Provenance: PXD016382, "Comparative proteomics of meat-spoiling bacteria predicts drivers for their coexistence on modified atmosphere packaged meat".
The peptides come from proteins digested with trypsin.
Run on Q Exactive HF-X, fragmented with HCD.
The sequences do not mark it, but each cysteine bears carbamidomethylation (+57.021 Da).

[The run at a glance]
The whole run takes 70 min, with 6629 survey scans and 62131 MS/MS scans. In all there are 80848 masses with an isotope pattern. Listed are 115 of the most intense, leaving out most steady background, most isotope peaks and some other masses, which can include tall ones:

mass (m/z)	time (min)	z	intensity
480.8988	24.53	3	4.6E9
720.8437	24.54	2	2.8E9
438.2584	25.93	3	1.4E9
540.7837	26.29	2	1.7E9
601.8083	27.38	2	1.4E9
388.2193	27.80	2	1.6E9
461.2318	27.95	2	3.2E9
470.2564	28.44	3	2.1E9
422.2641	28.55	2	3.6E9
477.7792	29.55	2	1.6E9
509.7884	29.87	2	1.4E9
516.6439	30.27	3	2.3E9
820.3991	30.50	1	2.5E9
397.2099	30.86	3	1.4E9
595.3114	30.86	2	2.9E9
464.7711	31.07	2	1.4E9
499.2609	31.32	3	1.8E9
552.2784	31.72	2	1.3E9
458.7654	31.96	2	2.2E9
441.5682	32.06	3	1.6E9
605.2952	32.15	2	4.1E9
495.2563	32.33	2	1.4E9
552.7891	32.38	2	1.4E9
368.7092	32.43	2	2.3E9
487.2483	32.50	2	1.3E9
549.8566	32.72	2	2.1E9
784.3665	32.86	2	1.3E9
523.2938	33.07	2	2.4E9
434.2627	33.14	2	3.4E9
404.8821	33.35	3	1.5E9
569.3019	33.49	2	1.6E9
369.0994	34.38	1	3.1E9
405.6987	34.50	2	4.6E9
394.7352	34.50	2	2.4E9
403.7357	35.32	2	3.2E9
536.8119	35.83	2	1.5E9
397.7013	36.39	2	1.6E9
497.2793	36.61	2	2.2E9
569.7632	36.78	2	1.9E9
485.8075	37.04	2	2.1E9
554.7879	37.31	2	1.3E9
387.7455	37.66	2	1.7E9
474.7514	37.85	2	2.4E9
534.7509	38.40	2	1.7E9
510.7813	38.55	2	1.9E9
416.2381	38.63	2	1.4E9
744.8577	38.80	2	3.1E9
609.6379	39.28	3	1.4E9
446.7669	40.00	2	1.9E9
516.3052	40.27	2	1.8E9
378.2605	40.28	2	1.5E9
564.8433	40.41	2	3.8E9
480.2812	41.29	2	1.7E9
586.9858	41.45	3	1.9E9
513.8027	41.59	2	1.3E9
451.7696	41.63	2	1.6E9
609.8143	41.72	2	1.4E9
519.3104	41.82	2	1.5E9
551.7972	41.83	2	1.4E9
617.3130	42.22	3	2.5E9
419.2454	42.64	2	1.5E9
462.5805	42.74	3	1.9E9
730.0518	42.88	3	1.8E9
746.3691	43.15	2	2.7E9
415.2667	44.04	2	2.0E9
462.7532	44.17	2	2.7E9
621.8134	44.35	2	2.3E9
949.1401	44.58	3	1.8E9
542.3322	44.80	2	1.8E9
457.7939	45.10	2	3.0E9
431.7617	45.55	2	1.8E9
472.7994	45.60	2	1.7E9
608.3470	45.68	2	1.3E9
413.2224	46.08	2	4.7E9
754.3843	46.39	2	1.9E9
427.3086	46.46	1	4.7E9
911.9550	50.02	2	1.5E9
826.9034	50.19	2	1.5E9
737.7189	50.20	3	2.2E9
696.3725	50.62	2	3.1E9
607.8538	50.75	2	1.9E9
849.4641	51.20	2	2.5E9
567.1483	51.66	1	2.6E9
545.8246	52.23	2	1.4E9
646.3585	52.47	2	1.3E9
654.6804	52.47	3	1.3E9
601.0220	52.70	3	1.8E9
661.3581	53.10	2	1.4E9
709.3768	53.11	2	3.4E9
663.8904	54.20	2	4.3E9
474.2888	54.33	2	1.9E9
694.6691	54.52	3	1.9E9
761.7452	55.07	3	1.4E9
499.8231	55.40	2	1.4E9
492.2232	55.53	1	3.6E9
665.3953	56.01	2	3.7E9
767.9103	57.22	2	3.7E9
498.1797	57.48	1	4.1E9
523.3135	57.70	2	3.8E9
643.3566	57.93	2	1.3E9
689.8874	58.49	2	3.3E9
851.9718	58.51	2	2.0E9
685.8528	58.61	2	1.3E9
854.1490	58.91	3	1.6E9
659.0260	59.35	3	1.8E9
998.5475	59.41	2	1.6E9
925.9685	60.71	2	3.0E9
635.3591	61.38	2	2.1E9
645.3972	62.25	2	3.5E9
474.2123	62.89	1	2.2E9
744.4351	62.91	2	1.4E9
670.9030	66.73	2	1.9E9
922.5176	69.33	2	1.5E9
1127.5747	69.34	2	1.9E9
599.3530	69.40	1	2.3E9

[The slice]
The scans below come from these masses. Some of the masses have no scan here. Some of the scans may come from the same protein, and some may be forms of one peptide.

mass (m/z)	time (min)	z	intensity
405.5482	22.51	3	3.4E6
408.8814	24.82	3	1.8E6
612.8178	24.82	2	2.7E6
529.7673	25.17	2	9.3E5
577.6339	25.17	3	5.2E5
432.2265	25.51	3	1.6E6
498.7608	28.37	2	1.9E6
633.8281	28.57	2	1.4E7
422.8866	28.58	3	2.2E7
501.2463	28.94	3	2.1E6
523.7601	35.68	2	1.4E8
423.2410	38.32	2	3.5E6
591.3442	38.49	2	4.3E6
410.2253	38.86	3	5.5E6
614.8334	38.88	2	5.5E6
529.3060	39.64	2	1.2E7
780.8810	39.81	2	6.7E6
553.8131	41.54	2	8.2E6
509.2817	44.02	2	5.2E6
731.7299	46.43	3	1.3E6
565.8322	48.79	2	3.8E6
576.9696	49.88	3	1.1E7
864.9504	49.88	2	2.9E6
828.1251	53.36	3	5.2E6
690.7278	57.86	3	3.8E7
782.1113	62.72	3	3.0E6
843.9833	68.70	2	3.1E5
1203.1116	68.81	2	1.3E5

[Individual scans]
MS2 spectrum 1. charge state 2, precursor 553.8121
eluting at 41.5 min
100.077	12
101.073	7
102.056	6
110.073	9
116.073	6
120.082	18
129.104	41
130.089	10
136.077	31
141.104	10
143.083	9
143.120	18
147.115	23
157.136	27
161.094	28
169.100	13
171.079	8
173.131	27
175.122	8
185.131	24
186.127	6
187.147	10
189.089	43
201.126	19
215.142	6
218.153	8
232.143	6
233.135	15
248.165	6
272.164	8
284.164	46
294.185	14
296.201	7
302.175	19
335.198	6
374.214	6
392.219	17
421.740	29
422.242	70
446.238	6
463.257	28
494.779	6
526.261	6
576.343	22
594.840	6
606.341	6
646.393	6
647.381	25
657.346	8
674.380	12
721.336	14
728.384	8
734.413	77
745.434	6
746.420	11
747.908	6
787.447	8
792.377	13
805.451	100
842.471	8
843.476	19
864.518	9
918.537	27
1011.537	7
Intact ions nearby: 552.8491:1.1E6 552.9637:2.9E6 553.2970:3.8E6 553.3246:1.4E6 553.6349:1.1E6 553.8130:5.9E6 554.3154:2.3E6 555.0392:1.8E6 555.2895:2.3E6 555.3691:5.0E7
Peak labels:
- y1 +K, 147.115
- y2 +T, 248.165
- y3 +S, 335.198
- y4 +G, 392.219
- y5 +A, 463.257
- y6 +I, 576.343
- y7 +A, 647.381
- y8 +S, 734.413
- y9 +A, 805.451
- y10 +I, 918.537
- b2 +TS, 189.089
- b3 +I, 302.175
- y1-H2O, 129.104
- y1-NH3, 130.089
- y9-H2O, 787.447
- y11-NH3++, 494.779
- b2-H2O, 171.079
- b3-H2O, 284.164
- a2, 161.094
- internal IA-CO, 157.136
- internal SI-CO, 173.131
- internal IA, 185.131
- internal SI, 201.126
- internal SIA, 272.164
Interpretation: TSIASAIAGSTK
Confidence in the match: 99%
Other candidates: none found

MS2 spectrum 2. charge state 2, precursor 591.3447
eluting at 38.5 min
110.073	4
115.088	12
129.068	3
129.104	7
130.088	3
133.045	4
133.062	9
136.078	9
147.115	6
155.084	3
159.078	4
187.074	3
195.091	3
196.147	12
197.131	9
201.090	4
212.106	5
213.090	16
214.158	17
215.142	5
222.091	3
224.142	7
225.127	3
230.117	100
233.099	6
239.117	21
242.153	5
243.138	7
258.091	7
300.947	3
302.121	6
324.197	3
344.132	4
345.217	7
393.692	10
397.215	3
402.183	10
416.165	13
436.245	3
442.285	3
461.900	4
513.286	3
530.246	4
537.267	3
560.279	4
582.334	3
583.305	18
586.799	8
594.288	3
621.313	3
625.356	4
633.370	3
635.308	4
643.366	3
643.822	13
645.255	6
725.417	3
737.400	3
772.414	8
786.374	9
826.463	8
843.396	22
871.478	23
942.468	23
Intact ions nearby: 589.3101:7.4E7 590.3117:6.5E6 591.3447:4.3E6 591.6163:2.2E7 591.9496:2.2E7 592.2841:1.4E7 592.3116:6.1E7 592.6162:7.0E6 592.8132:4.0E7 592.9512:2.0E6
Peak labels:
- y6, 725.417
- y7 +T, 826.463
- b2 +EL, 243.138
- b2-H2O, 225.127
- a2, 215.142
- precursor-H2O++, 582.334
- H immonium, 110.073
Interpretation: ELITTLQHAR
Confidence in the match: 40%
Other candidates: none found

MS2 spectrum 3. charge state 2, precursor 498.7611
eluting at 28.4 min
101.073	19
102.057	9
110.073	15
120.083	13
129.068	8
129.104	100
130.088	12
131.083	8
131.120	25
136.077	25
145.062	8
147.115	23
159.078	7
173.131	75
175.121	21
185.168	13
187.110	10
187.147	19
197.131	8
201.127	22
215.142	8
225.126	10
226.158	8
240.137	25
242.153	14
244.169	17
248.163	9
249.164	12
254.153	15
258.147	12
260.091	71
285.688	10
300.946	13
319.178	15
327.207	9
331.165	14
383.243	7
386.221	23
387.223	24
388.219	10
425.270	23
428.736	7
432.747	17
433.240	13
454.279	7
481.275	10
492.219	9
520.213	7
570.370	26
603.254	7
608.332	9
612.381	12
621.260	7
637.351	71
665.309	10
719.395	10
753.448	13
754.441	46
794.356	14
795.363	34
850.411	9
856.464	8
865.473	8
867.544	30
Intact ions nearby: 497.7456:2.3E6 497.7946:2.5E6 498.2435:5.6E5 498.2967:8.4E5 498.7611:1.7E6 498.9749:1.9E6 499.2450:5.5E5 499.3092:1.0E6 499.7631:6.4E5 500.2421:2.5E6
Peak labels:
- y1 +R, 175.121
- y3 +HL, 425.270
- y5 +PD, 637.351
- y5++, 319.178
- b2 +SG, 145.062
- b3 +D, 260.091
- y6-NH3, 719.395
- H immonium, 110.073
Interpretation: SGDVPDHLR picked at isotope +1
Confidence in the match: 90%
Other candidates: none found

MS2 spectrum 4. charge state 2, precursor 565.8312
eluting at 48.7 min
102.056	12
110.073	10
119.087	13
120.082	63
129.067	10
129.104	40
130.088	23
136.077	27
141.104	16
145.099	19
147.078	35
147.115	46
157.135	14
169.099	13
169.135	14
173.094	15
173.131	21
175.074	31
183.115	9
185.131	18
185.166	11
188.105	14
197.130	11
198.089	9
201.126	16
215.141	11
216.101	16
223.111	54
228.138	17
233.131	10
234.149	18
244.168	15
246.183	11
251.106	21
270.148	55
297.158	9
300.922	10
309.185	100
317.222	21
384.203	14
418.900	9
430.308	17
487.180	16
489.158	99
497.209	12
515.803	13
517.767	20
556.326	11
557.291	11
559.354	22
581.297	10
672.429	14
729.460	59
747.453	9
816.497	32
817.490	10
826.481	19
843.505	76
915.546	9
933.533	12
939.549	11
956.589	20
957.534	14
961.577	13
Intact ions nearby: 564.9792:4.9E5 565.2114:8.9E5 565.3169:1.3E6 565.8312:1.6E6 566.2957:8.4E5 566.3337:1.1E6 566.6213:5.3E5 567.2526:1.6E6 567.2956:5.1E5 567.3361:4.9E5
Peak labels:
- y1 +K, 147.115
- y2 +V, 246.183
- y3 +A, 317.222
- y4 +L, 430.308
- y5 +E, 559.354
- y7 +GL, 729.460
- y8 +N, 843.505
- y9 +L, 956.589
- b2 +SS, 175.074
- y1-H2O, 129.104
- y1-NH3, 130.088
- y8-NH3, 826.481
- b3-H2O, 270.148
- a2, 147.078
- E immonium, 102.056
Interpretation: SSLNGLELAVK
Confidence in the match: 99%
Other candidates: none found

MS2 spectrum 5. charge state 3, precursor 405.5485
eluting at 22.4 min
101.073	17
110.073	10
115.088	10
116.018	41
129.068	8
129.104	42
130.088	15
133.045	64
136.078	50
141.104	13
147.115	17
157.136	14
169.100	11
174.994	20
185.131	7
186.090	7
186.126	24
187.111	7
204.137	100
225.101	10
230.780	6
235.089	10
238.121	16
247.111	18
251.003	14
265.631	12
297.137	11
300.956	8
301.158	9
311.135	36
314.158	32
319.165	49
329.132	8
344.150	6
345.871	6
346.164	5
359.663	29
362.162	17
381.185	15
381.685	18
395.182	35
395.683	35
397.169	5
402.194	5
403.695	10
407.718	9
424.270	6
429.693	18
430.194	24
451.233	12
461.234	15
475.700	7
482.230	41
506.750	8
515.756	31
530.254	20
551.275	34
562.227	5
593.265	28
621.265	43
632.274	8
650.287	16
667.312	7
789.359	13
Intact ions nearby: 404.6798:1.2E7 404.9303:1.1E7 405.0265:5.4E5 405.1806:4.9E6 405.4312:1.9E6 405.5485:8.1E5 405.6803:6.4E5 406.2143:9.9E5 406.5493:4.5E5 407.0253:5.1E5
Peak labels:
- y6++, 407.718
- y7++ +S, 451.233
- y7+++, 301.158
- y8++ +E, 515.756
- y9++ +A, 551.275
- b2 +LA, 185.131
- y8-H2O++, 506.750
- a2, 157.136
- Q immonium, 101.073
Interpretation: LAESPEQERR
Confidence in the match: 90%
Other candidates: none found
Probably co-isolated: SHHVCPACGQYDGK, 4+, precursor 404.68. Ions: y1 147.115, y2 204.137, b2 225.101, y3 319.165, b3 362.162, b4 461.234, y4 482.230, b5 621.265, y6 667.312, b7 789.359

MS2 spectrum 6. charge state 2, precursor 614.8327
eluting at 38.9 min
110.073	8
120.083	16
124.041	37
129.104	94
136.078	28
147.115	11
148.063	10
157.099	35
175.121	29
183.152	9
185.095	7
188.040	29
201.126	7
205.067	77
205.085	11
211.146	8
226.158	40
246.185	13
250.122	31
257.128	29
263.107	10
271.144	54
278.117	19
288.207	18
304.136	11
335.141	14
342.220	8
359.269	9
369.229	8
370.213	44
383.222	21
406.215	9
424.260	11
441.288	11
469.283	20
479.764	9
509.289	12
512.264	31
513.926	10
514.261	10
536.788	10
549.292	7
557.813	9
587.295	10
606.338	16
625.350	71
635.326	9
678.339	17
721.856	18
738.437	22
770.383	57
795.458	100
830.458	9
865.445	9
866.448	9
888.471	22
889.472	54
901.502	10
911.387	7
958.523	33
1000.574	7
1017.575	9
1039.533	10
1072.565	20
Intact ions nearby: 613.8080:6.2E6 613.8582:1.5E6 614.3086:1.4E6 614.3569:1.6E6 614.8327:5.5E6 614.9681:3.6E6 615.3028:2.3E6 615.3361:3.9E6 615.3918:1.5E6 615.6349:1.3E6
Peak labels:
- y1 +R, 175.121
- y3 +AH, 383.222
- y4 +E, 512.264
- y5 +I, 625.350
- y6 +I, 738.437
- y7 +G, 795.458
- y8 +Y, 958.523
- y8++, 479.764
- y9 +N, 1072.565
- y9++, 536.788
- b2 +GV, 157.099
- b3 +N, 271.144
- b6-NH3, 587.295
- a2, 129.104
- internal NYG, 335.141
- H immonium, 110.073
- Y immonium, 136.078
Interpretation: GVNYGIIEAHR
Confidence in the match: 99%
Other candidates: none found

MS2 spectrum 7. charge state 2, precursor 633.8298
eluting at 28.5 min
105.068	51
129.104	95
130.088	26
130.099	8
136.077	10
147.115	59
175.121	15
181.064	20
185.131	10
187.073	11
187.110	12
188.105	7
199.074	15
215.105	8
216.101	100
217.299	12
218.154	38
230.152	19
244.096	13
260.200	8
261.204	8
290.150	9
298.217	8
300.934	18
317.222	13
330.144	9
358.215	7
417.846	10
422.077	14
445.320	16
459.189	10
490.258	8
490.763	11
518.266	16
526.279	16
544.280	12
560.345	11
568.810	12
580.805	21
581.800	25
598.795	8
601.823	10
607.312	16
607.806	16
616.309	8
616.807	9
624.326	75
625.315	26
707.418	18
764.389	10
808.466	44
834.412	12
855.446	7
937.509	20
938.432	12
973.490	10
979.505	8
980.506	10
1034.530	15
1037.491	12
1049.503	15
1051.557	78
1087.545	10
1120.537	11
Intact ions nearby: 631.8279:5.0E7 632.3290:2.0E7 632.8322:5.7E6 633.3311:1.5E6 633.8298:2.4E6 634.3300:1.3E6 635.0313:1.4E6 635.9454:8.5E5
Peak labels:
- y1 +K, 147.115
- y2 +A, 218.154
- y3 +V, 317.222
- y4 +K, 445.320
- y5 +D, 560.345
- y6 +F, 707.418
- y7 +T, 808.466
- y8 +E, 937.509
- y9 +N, 1051.557
- y9++, 526.279
- b2 +SQ, 216.101
- b3 +N, 330.144
- b4 +E, 459.189
- b9, 1049.503
- b10 +A, 1120.537
- y1-H2O, 129.104
- y1-NH3, 130.088
- y9-NH3, 1034.530
- y10-NH3++, 581.800
- b2-NH3, 199.074
- a2, 188.105
- precursor-NH3++, 625.315
- internal NE, 244.096
Interpretation: SQNETFDKVAK
Confidence in the match: 99%
Other candidates: none found

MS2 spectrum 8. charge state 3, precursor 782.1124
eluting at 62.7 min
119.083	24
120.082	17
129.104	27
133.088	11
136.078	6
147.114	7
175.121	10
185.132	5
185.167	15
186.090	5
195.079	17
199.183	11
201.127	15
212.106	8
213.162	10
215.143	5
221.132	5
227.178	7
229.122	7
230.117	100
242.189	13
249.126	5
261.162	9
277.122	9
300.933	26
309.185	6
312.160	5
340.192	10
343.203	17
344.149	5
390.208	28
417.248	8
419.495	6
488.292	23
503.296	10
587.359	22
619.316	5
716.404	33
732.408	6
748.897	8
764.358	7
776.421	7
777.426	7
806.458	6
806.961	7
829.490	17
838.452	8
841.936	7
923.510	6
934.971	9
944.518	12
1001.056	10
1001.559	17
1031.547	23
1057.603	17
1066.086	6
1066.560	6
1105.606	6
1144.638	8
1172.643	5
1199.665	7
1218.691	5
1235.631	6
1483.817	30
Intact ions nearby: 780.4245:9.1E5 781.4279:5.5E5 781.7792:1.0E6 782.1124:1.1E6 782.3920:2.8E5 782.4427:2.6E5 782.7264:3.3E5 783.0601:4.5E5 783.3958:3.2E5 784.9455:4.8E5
Peak labels:
- y1 +R, 175.121
- y3 +IE, 417.248
- y4 +A, 488.292
- y5 +V, 587.359
- y6 +E, 716.404
- y7 +I, 829.490
- y8 +D, 944.518
- y9 +S, 1031.547
- y10 +I, 1144.638
- y13 +PLE, 1483.817
- y14++ +K, 806.458
- y17++ +FEL, 1001.056
- y18++ +I, 1057.603
- b2 +TQ, 230.117
- b3 +I, 343.203
- b5 +FE, 619.316
- b6 +L, 732.408
- b2-H2O, 212.106
- internal AI, 185.132
- internal IS, 201.127
- internal DI, 229.122
- internal LK, 242.189
- internal FE-CO, 249.126
- internal IF, 261.162
- internal FE, 277.122
- internal PLE, 340.192
- internal IFE, 390.208
- internal IFEL, 503.296
- F immonium, 120.082
- y14++ iso1, 806.961
- y17++ iso1, 1001.559
Interpretation: TQIFELKPLEISDIEVAIER picked at isotope +1
Confidence in the match: 99%
Other candidates: none found

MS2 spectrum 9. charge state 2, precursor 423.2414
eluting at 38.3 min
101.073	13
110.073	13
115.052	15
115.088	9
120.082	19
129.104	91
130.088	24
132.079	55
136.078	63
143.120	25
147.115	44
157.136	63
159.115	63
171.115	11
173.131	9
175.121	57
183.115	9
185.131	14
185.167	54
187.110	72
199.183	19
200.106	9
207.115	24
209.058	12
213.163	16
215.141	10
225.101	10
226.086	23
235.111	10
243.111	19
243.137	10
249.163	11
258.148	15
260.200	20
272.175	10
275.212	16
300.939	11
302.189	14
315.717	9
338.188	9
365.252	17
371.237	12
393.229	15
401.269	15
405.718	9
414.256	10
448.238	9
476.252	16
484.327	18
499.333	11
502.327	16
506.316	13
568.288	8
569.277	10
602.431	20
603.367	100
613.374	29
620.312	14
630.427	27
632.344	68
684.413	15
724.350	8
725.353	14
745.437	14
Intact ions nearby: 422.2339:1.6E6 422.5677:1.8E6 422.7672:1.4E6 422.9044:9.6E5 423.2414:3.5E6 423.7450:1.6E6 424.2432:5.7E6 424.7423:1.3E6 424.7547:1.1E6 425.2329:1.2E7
Peak labels:
- y1 +R, 175.121
- y3 +AF, 393.229
- y4 +L, 506.316
- y5 +P, 603.367
- y5++, 302.189
- b2 +NQ, 243.111
- b2-H2O, 225.101
- b2-NH3, 226.086
- Q immonium, 101.073
- F immonium, 120.082
Interpretation: NQPLAFR
Confidence in the match: 95%
Other candidates: none found

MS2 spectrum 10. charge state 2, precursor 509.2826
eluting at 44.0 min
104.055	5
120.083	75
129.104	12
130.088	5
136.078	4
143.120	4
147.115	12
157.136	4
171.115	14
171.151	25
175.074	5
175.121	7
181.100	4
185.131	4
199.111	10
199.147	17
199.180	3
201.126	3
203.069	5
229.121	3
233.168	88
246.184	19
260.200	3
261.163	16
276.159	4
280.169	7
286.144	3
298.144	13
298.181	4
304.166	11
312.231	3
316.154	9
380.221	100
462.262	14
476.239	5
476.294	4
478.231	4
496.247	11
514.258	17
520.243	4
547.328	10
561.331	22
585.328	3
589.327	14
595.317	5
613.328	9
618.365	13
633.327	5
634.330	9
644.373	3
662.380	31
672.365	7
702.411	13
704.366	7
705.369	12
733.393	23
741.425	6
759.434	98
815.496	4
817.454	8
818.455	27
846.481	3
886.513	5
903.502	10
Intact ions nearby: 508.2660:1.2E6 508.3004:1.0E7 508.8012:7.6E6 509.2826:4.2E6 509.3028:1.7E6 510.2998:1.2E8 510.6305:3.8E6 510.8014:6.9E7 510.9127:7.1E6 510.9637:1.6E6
Peak labels:
- y1 +K, 147.115
- y2 +E, 276.159
- y4 +AE, 476.239
- y5 +L, 589.327
- y6 +L, 702.411
- y7 +L, 815.496
- b2 +DS, 203.069
- b3 +L, 316.154
- y1-H2O, 129.104
- y1-NH3, 130.088
- b3-H2O, 298.144
- a2, 175.074
Interpretation: DSLLLAEEK
Confidence in the match: 90%
Other candidates: none found
Probably co-isolated: VVLALTDER, 2+, precursor 508.30. Ions: y1 175.121, b2 199.147, y2 304.166, b3 312.231, y4 520.243, y5 633.327, y6 704.366, y7 817.454

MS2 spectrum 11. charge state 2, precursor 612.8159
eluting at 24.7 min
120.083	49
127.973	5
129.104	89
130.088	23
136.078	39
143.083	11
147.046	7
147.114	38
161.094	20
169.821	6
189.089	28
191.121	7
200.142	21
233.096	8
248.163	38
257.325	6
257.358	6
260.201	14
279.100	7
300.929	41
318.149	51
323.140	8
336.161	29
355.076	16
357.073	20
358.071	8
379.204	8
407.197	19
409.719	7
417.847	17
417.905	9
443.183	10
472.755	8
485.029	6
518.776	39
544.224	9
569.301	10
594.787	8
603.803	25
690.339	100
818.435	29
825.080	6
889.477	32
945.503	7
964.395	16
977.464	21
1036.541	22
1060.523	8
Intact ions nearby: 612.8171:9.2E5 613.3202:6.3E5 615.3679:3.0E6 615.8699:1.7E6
Peak labels:
- y1 +K, 147.114
- y2 +T, 248.163
- y6, 690.339
- y7 +K, 818.435
- y7++, 409.719
- y8 +A, 889.477
- y9 +F, 1036.541
- y9++, 518.776
- y10++ +T, 569.301
- b2 +ST, 189.089
- b3 +F, 336.161
- b4 +A, 407.197
- b9, 977.464
- y1-H2O, 129.104
- y1-NH3, 130.088
- b3-H2O, 318.149
- a2, 161.094
- a4, 379.204
- internal AK, 200.142
- internal PSEE, 443.183
- F immonium, 120.083
Interpretation: STFAKPSEETK
Confidence in the match: 99%
Other candidates: none found

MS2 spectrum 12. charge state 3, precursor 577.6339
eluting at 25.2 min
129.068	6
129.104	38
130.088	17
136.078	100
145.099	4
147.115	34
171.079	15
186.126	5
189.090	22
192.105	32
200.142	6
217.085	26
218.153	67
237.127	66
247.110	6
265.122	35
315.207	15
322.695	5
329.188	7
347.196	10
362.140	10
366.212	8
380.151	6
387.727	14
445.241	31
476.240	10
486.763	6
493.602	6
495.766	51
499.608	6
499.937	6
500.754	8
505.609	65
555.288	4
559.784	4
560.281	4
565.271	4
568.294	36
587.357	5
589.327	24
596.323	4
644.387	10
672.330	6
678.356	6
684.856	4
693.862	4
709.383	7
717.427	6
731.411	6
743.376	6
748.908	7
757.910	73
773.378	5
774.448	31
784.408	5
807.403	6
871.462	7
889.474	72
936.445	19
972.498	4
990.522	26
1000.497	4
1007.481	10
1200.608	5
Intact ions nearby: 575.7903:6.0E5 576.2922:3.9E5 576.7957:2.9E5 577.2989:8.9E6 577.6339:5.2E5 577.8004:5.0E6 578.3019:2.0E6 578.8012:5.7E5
Peak labels: no assignments
Interpretation: none found

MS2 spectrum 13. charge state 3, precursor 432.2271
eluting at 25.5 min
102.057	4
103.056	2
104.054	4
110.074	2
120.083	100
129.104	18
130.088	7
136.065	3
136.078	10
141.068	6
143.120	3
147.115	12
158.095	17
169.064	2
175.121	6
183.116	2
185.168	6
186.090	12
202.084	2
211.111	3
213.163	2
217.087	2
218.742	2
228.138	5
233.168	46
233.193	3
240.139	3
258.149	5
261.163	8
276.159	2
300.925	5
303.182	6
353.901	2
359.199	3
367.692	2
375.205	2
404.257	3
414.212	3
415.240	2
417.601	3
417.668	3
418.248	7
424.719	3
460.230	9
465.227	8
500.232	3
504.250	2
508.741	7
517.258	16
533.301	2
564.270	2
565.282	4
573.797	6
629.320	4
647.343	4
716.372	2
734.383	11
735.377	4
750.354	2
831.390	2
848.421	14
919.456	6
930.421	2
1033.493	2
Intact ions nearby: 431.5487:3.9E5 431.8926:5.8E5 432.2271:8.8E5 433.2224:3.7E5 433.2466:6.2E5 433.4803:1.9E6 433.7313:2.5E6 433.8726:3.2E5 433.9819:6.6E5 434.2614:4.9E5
Peak labels:
- y1 +K, 147.115
- y2 +E, 276.159
- y3 +K, 404.257
- y4 +E, 533.301
- y5 +N, 647.343
- y6 +S, 734.383
- y6++, 367.692
- y7 +N, 848.421
- y7++, 424.719
- y8 +A, 919.456
- y8++, 460.230
- y9 +N, 1033.493
- y9++, 517.258
- y10++ +L, 573.797
- b2 +FL, 261.163
- b3 +N, 375.205
- y1-H2O, 129.104
- y1-NH3, 130.088
- y2-H2O, 258.149
- y6-H2O, 716.372
- y7-NH3, 831.390
- y9-NH3++, 508.741
- y10-NH3++, 565.282
- b6-H2O, 629.320
- a2, 233.168
- internal NA-CO, 158.095
- internal NA, 186.090
- internal NS, 202.084
- internal LN, 228.138
- E immonium, 102.057
- F immonium, 120.083
Interpretation: FLNANSNEKEK picked at isotope +1
Confidence in the match: 99%
Other candidates: none found

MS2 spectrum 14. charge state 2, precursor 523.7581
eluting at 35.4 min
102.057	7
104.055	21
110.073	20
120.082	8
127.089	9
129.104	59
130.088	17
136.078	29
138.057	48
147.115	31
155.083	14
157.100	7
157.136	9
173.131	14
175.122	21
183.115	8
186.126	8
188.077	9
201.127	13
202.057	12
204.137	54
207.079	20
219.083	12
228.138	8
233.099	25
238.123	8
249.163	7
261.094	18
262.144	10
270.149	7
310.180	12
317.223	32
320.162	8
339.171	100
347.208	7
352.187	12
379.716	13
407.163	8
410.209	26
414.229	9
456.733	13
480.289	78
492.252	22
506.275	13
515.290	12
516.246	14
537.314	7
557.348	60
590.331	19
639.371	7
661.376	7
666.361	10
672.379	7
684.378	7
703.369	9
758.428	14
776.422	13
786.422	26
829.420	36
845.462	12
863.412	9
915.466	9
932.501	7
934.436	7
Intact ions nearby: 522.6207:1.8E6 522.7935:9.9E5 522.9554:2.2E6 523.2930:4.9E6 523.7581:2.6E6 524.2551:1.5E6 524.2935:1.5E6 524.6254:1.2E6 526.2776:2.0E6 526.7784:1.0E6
Peak labels:
- y1 +R, 175.122
- y3 +AT, 347.208
- y5 +PL, 557.348
- y6 +D, 672.379
- y7 +N, 786.422
- y8 +E, 915.466
- b2 +ME, 261.094
- a2, 233.099
- E immonium, 102.057
- M immonium, 104.055
Interpretation: MENDPLATR
Confidence in the match: 99%
Other candidates: none found

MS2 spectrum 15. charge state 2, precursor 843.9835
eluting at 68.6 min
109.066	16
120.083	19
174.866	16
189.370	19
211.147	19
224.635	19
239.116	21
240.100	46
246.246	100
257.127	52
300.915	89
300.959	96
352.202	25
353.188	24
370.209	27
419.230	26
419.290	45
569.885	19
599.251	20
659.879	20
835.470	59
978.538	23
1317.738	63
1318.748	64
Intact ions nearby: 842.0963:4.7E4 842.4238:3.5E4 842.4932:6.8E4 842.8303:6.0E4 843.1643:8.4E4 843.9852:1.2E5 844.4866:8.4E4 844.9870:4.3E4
Peak labels:
- y8, 978.538
- y11 +PLE, 1317.738
- b2 +QQ, 257.127
- b3 +L, 370.209
- b2-H2O, 239.116
- b2-NH3, 240.100
- b3-H2O, 352.202
- b3-NH3, 353.188
- precursor-NH3++, 835.470
- F immonium, 120.083
- y11 iso1, 1318.748
Interpretation: QQLPLELLDETIFK
Confidence in the match: 60%
Other candidates: none found

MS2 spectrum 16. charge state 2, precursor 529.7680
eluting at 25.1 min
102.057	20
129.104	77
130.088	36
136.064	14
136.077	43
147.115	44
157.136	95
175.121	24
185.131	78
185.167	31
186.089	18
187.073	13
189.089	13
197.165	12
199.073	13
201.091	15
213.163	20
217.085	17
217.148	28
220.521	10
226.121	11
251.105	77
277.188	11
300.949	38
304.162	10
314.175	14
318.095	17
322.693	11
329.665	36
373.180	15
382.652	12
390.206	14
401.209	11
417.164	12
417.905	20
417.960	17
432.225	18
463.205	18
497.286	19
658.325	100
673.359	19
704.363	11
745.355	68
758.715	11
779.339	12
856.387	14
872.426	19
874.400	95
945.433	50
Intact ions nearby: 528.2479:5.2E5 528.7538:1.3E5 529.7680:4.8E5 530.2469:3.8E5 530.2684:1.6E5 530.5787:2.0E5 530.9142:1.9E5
Against scan 5, the neutral mass is about 156.10 Da lighter. The peaks in common include scan 5's b2. Moved by the same mass, divided by the ion's charge: that scan's y6++ to 329.665 (y5++ here), y7++ to 373.180 (y6++ here).
Peak labels:
- y1 +R, 175.121
- y2 +E, 304.162
- y3 +Q, 432.225
- y5 +PE, 658.325
- y5++, 329.665
- y6 +S, 745.355
- y6++, 373.180
- y7 +E, 874.400
- y8 +A, 945.433
- b2 +LA, 185.131
- b3 +E, 314.175
- b4 +S, 401.209
- y7-H2O, 856.387
- a2, 157.136
- internal ES-CO, 189.089
- internal ES-H2O, 199.073
- internal AE, 201.091
- internal ES, 217.085
- E immonium, 102.057
Interpretation: LAESPEQER
Confidence in the match: 99%
Other candidates: none found

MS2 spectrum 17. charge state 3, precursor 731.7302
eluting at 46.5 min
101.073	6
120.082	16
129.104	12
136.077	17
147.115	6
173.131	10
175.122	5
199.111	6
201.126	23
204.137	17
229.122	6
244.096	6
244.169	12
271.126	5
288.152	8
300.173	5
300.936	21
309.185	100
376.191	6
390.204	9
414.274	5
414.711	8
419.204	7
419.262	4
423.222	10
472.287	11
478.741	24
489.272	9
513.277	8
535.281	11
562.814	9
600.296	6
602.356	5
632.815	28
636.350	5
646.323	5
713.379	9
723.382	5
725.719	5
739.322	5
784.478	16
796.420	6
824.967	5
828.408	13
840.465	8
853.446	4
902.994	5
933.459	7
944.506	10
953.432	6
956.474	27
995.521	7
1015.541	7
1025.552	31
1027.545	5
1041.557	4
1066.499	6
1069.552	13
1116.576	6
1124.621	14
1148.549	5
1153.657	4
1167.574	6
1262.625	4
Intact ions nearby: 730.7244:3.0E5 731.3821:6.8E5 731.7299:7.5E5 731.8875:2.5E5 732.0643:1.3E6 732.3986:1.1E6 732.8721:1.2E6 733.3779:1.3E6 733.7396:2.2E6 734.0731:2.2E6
Peak labels:
- y1 +K, 147.115
- y2 +G, 204.137
- y4 +GE, 390.204
- y5 +V, 489.272
- y6 +L, 602.356
- y8 +TH, 840.465
- y10 +GQ, 1025.552
- y10++, 513.277
- y11 +V, 1124.621
- y11++, 562.814
- b2 +MR, 288.152
- b5 +PTN, 600.296
- b6 +I, 713.379
- b7 +D, 828.408
- b7++, 414.711
- b8 +Q, 956.474
- b8++, 478.741
- b9 +I, 1069.552
- b9++, 535.281
- b14++, 796.420
- b18++, 995.521
- y1-H2O, 129.104
- y18-H2O++, 944.506
- b2-NH3, 271.126
- a9, 1041.557
- precursor-H2O+++, 725.719
- internal GEG, 244.096
- Q immonium, 101.073
Interpretation: MRPTNIDQIVGQTHLVGEGK
Confidence in the match: 99%
Other candidates: none found

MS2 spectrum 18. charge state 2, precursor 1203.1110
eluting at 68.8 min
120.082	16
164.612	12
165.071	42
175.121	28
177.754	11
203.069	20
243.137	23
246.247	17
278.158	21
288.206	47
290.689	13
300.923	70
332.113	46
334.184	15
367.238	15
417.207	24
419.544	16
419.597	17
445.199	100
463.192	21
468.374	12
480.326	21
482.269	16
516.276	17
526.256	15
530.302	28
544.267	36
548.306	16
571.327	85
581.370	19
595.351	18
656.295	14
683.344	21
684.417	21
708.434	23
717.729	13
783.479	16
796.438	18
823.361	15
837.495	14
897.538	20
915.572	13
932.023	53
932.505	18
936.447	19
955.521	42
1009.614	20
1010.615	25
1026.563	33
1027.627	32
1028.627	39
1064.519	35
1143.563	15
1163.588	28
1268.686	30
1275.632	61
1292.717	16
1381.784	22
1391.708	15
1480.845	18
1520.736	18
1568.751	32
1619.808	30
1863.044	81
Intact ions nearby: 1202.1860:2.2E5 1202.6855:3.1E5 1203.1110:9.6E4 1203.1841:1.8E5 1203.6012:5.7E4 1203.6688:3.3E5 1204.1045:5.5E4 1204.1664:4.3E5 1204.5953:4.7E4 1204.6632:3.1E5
Peak labels:
- y1 +R, 175.121
- y6, 823.361
- y7 +L, 936.447
- y8 +Q, 1064.519
- y9 +V, 1163.588
- y11 +EV, 1391.708
- y12 +E, 1520.736
- y13 +V, 1619.808
- b10, 1143.563
- b6-NH3, 656.295
- F immonium, 120.082
Interpretation: TTEVNQIVEEVVQLEDEQFR
Confidence in the match: 90%
Other candidates: none found
Probably co-isolated: SDELVPGDIVLLEAGDVIPADLR, 2+, precursor 1203.66. Ions: b2 203.069, y2 288.206, b3 332.113, b4 445.199, b5 544.267, y5 571.327, y7 783.479, y10 1026.563, y13 1381.784, y14 1480.845, y18 1863.044

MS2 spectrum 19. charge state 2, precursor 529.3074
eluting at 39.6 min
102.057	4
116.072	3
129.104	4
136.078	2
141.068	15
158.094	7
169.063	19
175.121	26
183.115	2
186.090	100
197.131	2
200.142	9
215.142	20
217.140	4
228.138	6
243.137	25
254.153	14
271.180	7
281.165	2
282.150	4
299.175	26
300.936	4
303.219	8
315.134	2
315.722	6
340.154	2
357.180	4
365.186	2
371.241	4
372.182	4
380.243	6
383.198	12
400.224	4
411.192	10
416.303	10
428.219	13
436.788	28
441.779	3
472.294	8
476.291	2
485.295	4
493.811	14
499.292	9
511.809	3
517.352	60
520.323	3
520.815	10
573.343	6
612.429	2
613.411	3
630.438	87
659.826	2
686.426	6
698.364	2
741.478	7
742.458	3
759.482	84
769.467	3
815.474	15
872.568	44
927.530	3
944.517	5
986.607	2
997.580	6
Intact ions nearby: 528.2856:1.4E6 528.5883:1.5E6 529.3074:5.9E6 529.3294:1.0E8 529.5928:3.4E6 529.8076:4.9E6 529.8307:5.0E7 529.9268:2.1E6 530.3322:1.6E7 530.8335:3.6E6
Peak labels:
- y1 +R, 175.121
- y4 +PTV, 472.294
- y5 +T, 573.343
- y6 +L, 686.426
- y7 +E, 815.474
- y8 +E, 944.517
- b2 +IE, 243.137
- b3 +E, 372.182
- y1-NH3, 158.094
- y4-NH3++, 228.138
- a2, 215.142
- E immonium, 102.057
Interpretation: IEELTPTVR
Confidence in the match: 99%
Other candidates: none found
Probably co-isolated: ANLEITLKR, 2+, precursor 529.33. Ions: b2 186.090, b3 299.175, y2 303.219, y3 416.303, b4 428.219, y4 517.352, y5 630.438, y6 759.482, y7 872.568, y8 986.607

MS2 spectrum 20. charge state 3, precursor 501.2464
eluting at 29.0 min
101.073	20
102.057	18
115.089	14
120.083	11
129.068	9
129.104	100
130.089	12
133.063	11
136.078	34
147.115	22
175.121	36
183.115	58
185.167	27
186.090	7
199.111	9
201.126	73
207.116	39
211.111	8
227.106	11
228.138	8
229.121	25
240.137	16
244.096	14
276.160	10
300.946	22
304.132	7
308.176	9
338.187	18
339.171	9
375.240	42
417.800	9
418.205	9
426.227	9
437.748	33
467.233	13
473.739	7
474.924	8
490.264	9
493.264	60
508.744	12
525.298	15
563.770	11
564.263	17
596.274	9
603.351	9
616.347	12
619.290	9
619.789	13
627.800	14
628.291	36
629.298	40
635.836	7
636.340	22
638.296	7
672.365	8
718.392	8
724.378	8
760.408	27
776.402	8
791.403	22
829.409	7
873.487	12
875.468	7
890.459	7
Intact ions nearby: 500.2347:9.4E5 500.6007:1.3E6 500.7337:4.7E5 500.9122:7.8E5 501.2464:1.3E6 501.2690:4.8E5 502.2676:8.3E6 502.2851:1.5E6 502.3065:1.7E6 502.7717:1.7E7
Peak labels:
- y1 +R, 175.121
- y2 +Y, 338.187
- y3 +E, 467.233
- y4 +E, 596.274
- y5 +K, 724.378
- y7++ +YE, 508.744
- b2 +EV, 229.121
- y6-H2O++, 418.205
- y8-H2O++, 563.770
- y8-NH3++, 564.263
- y9-H2O++, 627.800
- y9-NH3++, 628.291
- b2-H2O, 211.111
- b3-H2O, 339.171
- a1, 102.057
- a2, 201.126
- Q immonium, 101.073
- Y immonium, 136.078
Interpretation: EVQQYEKEEYR picked at isotope +1
Confidence in the match: 99%
Other candidates: none found

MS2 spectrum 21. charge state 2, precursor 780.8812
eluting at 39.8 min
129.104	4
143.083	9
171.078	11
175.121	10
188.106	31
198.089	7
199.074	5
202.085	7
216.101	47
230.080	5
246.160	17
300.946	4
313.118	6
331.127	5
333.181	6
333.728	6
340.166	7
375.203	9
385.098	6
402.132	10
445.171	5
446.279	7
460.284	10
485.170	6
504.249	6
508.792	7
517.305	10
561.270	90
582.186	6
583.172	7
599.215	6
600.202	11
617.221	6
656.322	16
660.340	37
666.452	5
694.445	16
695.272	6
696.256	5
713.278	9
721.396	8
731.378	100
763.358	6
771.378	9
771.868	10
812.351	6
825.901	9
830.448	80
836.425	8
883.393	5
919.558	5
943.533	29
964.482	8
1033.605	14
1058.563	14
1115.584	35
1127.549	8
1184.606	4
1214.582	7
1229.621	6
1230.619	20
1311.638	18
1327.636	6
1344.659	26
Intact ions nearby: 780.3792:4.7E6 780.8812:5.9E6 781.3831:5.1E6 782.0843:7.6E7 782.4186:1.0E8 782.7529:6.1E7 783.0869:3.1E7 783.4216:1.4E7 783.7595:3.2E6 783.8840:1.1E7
Peak labels:
- y1 +R, 175.121
- y2 +A, 246.160
- y3 +E, 375.203
- y9, 1115.584
- y10 +D, 1230.619
- b2 +NS, 202.085
- b3 +E, 331.127
- b3-H2O, 313.118
- precursor-H2O++, 771.868
Interpretation: NSEDEIHTLFEAR
Confidence in the match: 90%
Other candidates: none found

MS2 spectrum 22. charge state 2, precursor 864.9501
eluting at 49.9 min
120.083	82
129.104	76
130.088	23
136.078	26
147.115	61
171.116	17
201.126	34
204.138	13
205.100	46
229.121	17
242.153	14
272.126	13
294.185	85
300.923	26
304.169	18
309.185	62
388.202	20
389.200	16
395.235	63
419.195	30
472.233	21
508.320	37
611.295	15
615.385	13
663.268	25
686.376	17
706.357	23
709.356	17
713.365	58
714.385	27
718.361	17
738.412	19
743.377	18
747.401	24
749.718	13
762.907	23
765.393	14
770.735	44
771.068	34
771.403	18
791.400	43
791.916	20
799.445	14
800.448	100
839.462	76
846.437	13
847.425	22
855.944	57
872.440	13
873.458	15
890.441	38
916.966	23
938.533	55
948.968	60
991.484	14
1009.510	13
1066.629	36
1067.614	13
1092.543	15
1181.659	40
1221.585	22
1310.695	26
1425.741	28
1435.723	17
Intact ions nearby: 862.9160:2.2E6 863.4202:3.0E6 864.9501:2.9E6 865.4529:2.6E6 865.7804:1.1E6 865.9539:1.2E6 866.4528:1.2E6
Peak labels:
- y1 +K, 147.115
- y2 +F, 294.185
- y3 +T, 395.235
- y4 +L, 508.320
- y6 +TE, 738.412
- y7 +T, 839.462
- y8 +V, 938.533
- y9 +K, 1066.629
- y10 +D, 1181.659
- y11 +E, 1310.695
- y12 +D, 1425.741
- y12++, 713.365
- y13++ +V, 762.907
- b2 +FG, 205.100
- b3 +V, 304.169
- b4 +D, 419.195
- b6 +ED, 663.268
- b8 +KV, 890.441
- b9 +T, 991.484
- b10 +T, 1092.543
- b11 +E, 1221.585
- b11++, 611.295
- b13 +LT, 1435.723
- b13++, 718.361
- y1-H2O, 129.104
- y1-NH3, 130.088
- b8-H2O, 872.440
- b13-H2O++, 709.356
- precursor-H2O++, 855.944
- internal VT, 201.126
- internal GVD, 272.126
- F immonium, 120.083
Interpretation: FGVDEDKVTTELTFK
Confidence in the match: 99%
Other candidates: none found

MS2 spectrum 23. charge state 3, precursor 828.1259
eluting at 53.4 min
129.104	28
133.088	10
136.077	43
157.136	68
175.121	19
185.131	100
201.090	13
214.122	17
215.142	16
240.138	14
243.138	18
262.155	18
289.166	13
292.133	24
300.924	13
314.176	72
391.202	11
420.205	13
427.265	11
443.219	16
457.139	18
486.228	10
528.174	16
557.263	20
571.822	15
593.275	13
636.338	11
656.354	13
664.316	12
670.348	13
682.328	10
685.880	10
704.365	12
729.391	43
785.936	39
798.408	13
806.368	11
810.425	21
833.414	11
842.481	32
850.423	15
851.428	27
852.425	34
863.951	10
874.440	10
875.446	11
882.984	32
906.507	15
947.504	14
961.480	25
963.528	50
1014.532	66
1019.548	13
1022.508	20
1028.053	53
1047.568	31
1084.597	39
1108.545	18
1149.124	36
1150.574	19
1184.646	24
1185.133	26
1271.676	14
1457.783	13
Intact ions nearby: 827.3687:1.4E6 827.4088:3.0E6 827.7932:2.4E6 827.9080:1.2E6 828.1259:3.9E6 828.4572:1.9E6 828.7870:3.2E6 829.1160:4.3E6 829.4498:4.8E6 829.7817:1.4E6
Peak labels:
- y1 +R, 175.121
- y2 +S, 262.155
- y3 +E, 391.202
- y6 +EIA, 704.365
- y9 +PNV, 1014.532
- y10++ +K, 571.822
- y11 +E, 1271.676
- y11++, 636.338
- y12++ +V, 685.880
- y13 +S, 1457.783
- y13++, 729.391
- y14++ +L, 785.936
- y15++ +L, 842.481
- y16++ +Q, 906.507
- y17++ +N, 963.528
- y18++ +E, 1028.053
- y19++ +L, 1084.597
- y20++ +E, 1149.124
- y21++ +A, 1184.646
- b2 +IA, 185.131
- b3 +E, 314.176
- b4 +L, 427.265
- b6 +EN, 670.348
- b7 +Q, 798.408
- y18-NH3++, 1019.548
- a2, 157.136
- internal AE, 201.090
- internal NV, 214.122
- internal EL-CO, 215.142
- internal EL, 243.138
- internal AELE, 443.219
- internal ELEN, 486.228
Interpretation: IAELENQLLSVEKPNVEIAESR picked at isotope +1
Confidence in the match: 99%
Other candidates: none found

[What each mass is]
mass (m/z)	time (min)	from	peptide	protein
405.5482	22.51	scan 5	LAESPEQERR	Nuclease SbcCD subunit C (A0AAW9JS82)
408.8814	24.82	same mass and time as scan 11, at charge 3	STFAKPSEETK	Nuclease SbcCD subunit C (A0AAW9JS82)
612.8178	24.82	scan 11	STFAKPSEETK	Nuclease SbcCD subunit C (A0AAW9JS82)
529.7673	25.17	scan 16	LAESPEQER	Nuclease SbcCD subunit C (A0AAW9JS82)
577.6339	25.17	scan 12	no label	-
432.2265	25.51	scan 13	FLNANSNEKEK picked at isotope +1	Nuclease SbcCD subunit C (A0AAW9JS82)
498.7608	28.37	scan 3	SGDVPDHLR picked at isotope +1	Replication-associated recombination protein A (A0AAW9JXB9)
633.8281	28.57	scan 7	SQNETFDKVAK	acpP
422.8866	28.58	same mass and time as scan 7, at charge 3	SQNETFDKVAK	acpP
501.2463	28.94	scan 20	EVQQYEKEEYR picked at isotope +1	Nuclease SbcCD subunit C (A0AAW9JS82)
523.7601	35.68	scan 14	MENDPLATR	Nuclease SbcCD subunit C (A0AAW9JS82)
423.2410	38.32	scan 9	NQPLAFR	Replication-associated recombination protein A (A0AAW9JXB9)
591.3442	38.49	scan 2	ELITTLQHAR (only a guess)	Nuclease SbcCD subunit C (A0AAW9JS82), if the peptide is right
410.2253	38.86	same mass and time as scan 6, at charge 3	GVNYGIIEAHR	chbG
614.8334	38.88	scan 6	GVNYGIIEAHR	chbG
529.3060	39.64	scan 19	IEELTPTVR	chbG
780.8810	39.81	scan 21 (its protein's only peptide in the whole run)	NSEDEIHTLFEAR	aroK (rests on one peptide)
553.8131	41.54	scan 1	TSIASAIAGSTK	Replication-associated recombination protein A (A0AAW9JXB9)
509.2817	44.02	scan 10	DSLLLAEEK	Nuclease SbcCD subunit C (A0AAW9JS82)
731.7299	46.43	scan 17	MRPTNIDQIVGQTHLVGEGK	Replication-associated recombination protein A (A0AAW9JXB9)
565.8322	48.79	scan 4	SSLNGLELAVK	Replication-associated recombination protein A (A0AAW9JXB9)
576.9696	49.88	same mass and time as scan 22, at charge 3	FGVDEDKVTTELTFK	acpP
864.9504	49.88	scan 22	FGVDEDKVTTELTFK	acpP
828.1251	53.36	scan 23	IAELENQLLSVEKPNVEIAESR picked at isotope +1	Nuclease SbcCD subunit C (A0AAW9JS82)
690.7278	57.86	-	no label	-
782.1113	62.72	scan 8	TQIFELKPLEISDIEVAIER picked at isotope +1	Replication-associated recombination protein A (A0AAW9JXB9)
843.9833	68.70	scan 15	QQLPLELLDETIFK (uncertain)	Nuclease SbcCD subunit C (A0AAW9JS82), if the peptide is right
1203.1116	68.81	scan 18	TTEVNQIVEEVVQLEDEQFR	Nuclease SbcCD subunit C (A0AAW9JS82)

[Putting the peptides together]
- Scans 1, 3, 4, 8, 9 and 17: 6 peptides of Replication-associated recombination protein A (RAK27_16415, A0AAW9JXB9). These scans cover residues 2-28, 53-64, 142-161, 195-205 and 349-357 of its 425 residues.
- Scans 5, 10, 11, 13, 14, 16, 18, 20 and 23: 9 peptides of Nuclease SbcCD subunit C (RAK27_05725, A0AAW9JS82). These scans cover residues 67-77, 132-151, 164-174, 365-374, 482-490, 593-601, 785-795 and 800-821 of its 1048 residues. Scans 2 and 15 may belong here too.
- Scans 6 and 19: 2 peptides of Carbohydrate deacetylase (chbG, A0AAW9JZV3). These scans cover residues 15-25 and 159-167 of its 252 residues.
- Scans 7 and 22: 2 peptides of Acyl carrier protein (acpP, A0AAW9JU59). These scans cover residues 2-12 and 18-32 of its 80 residues.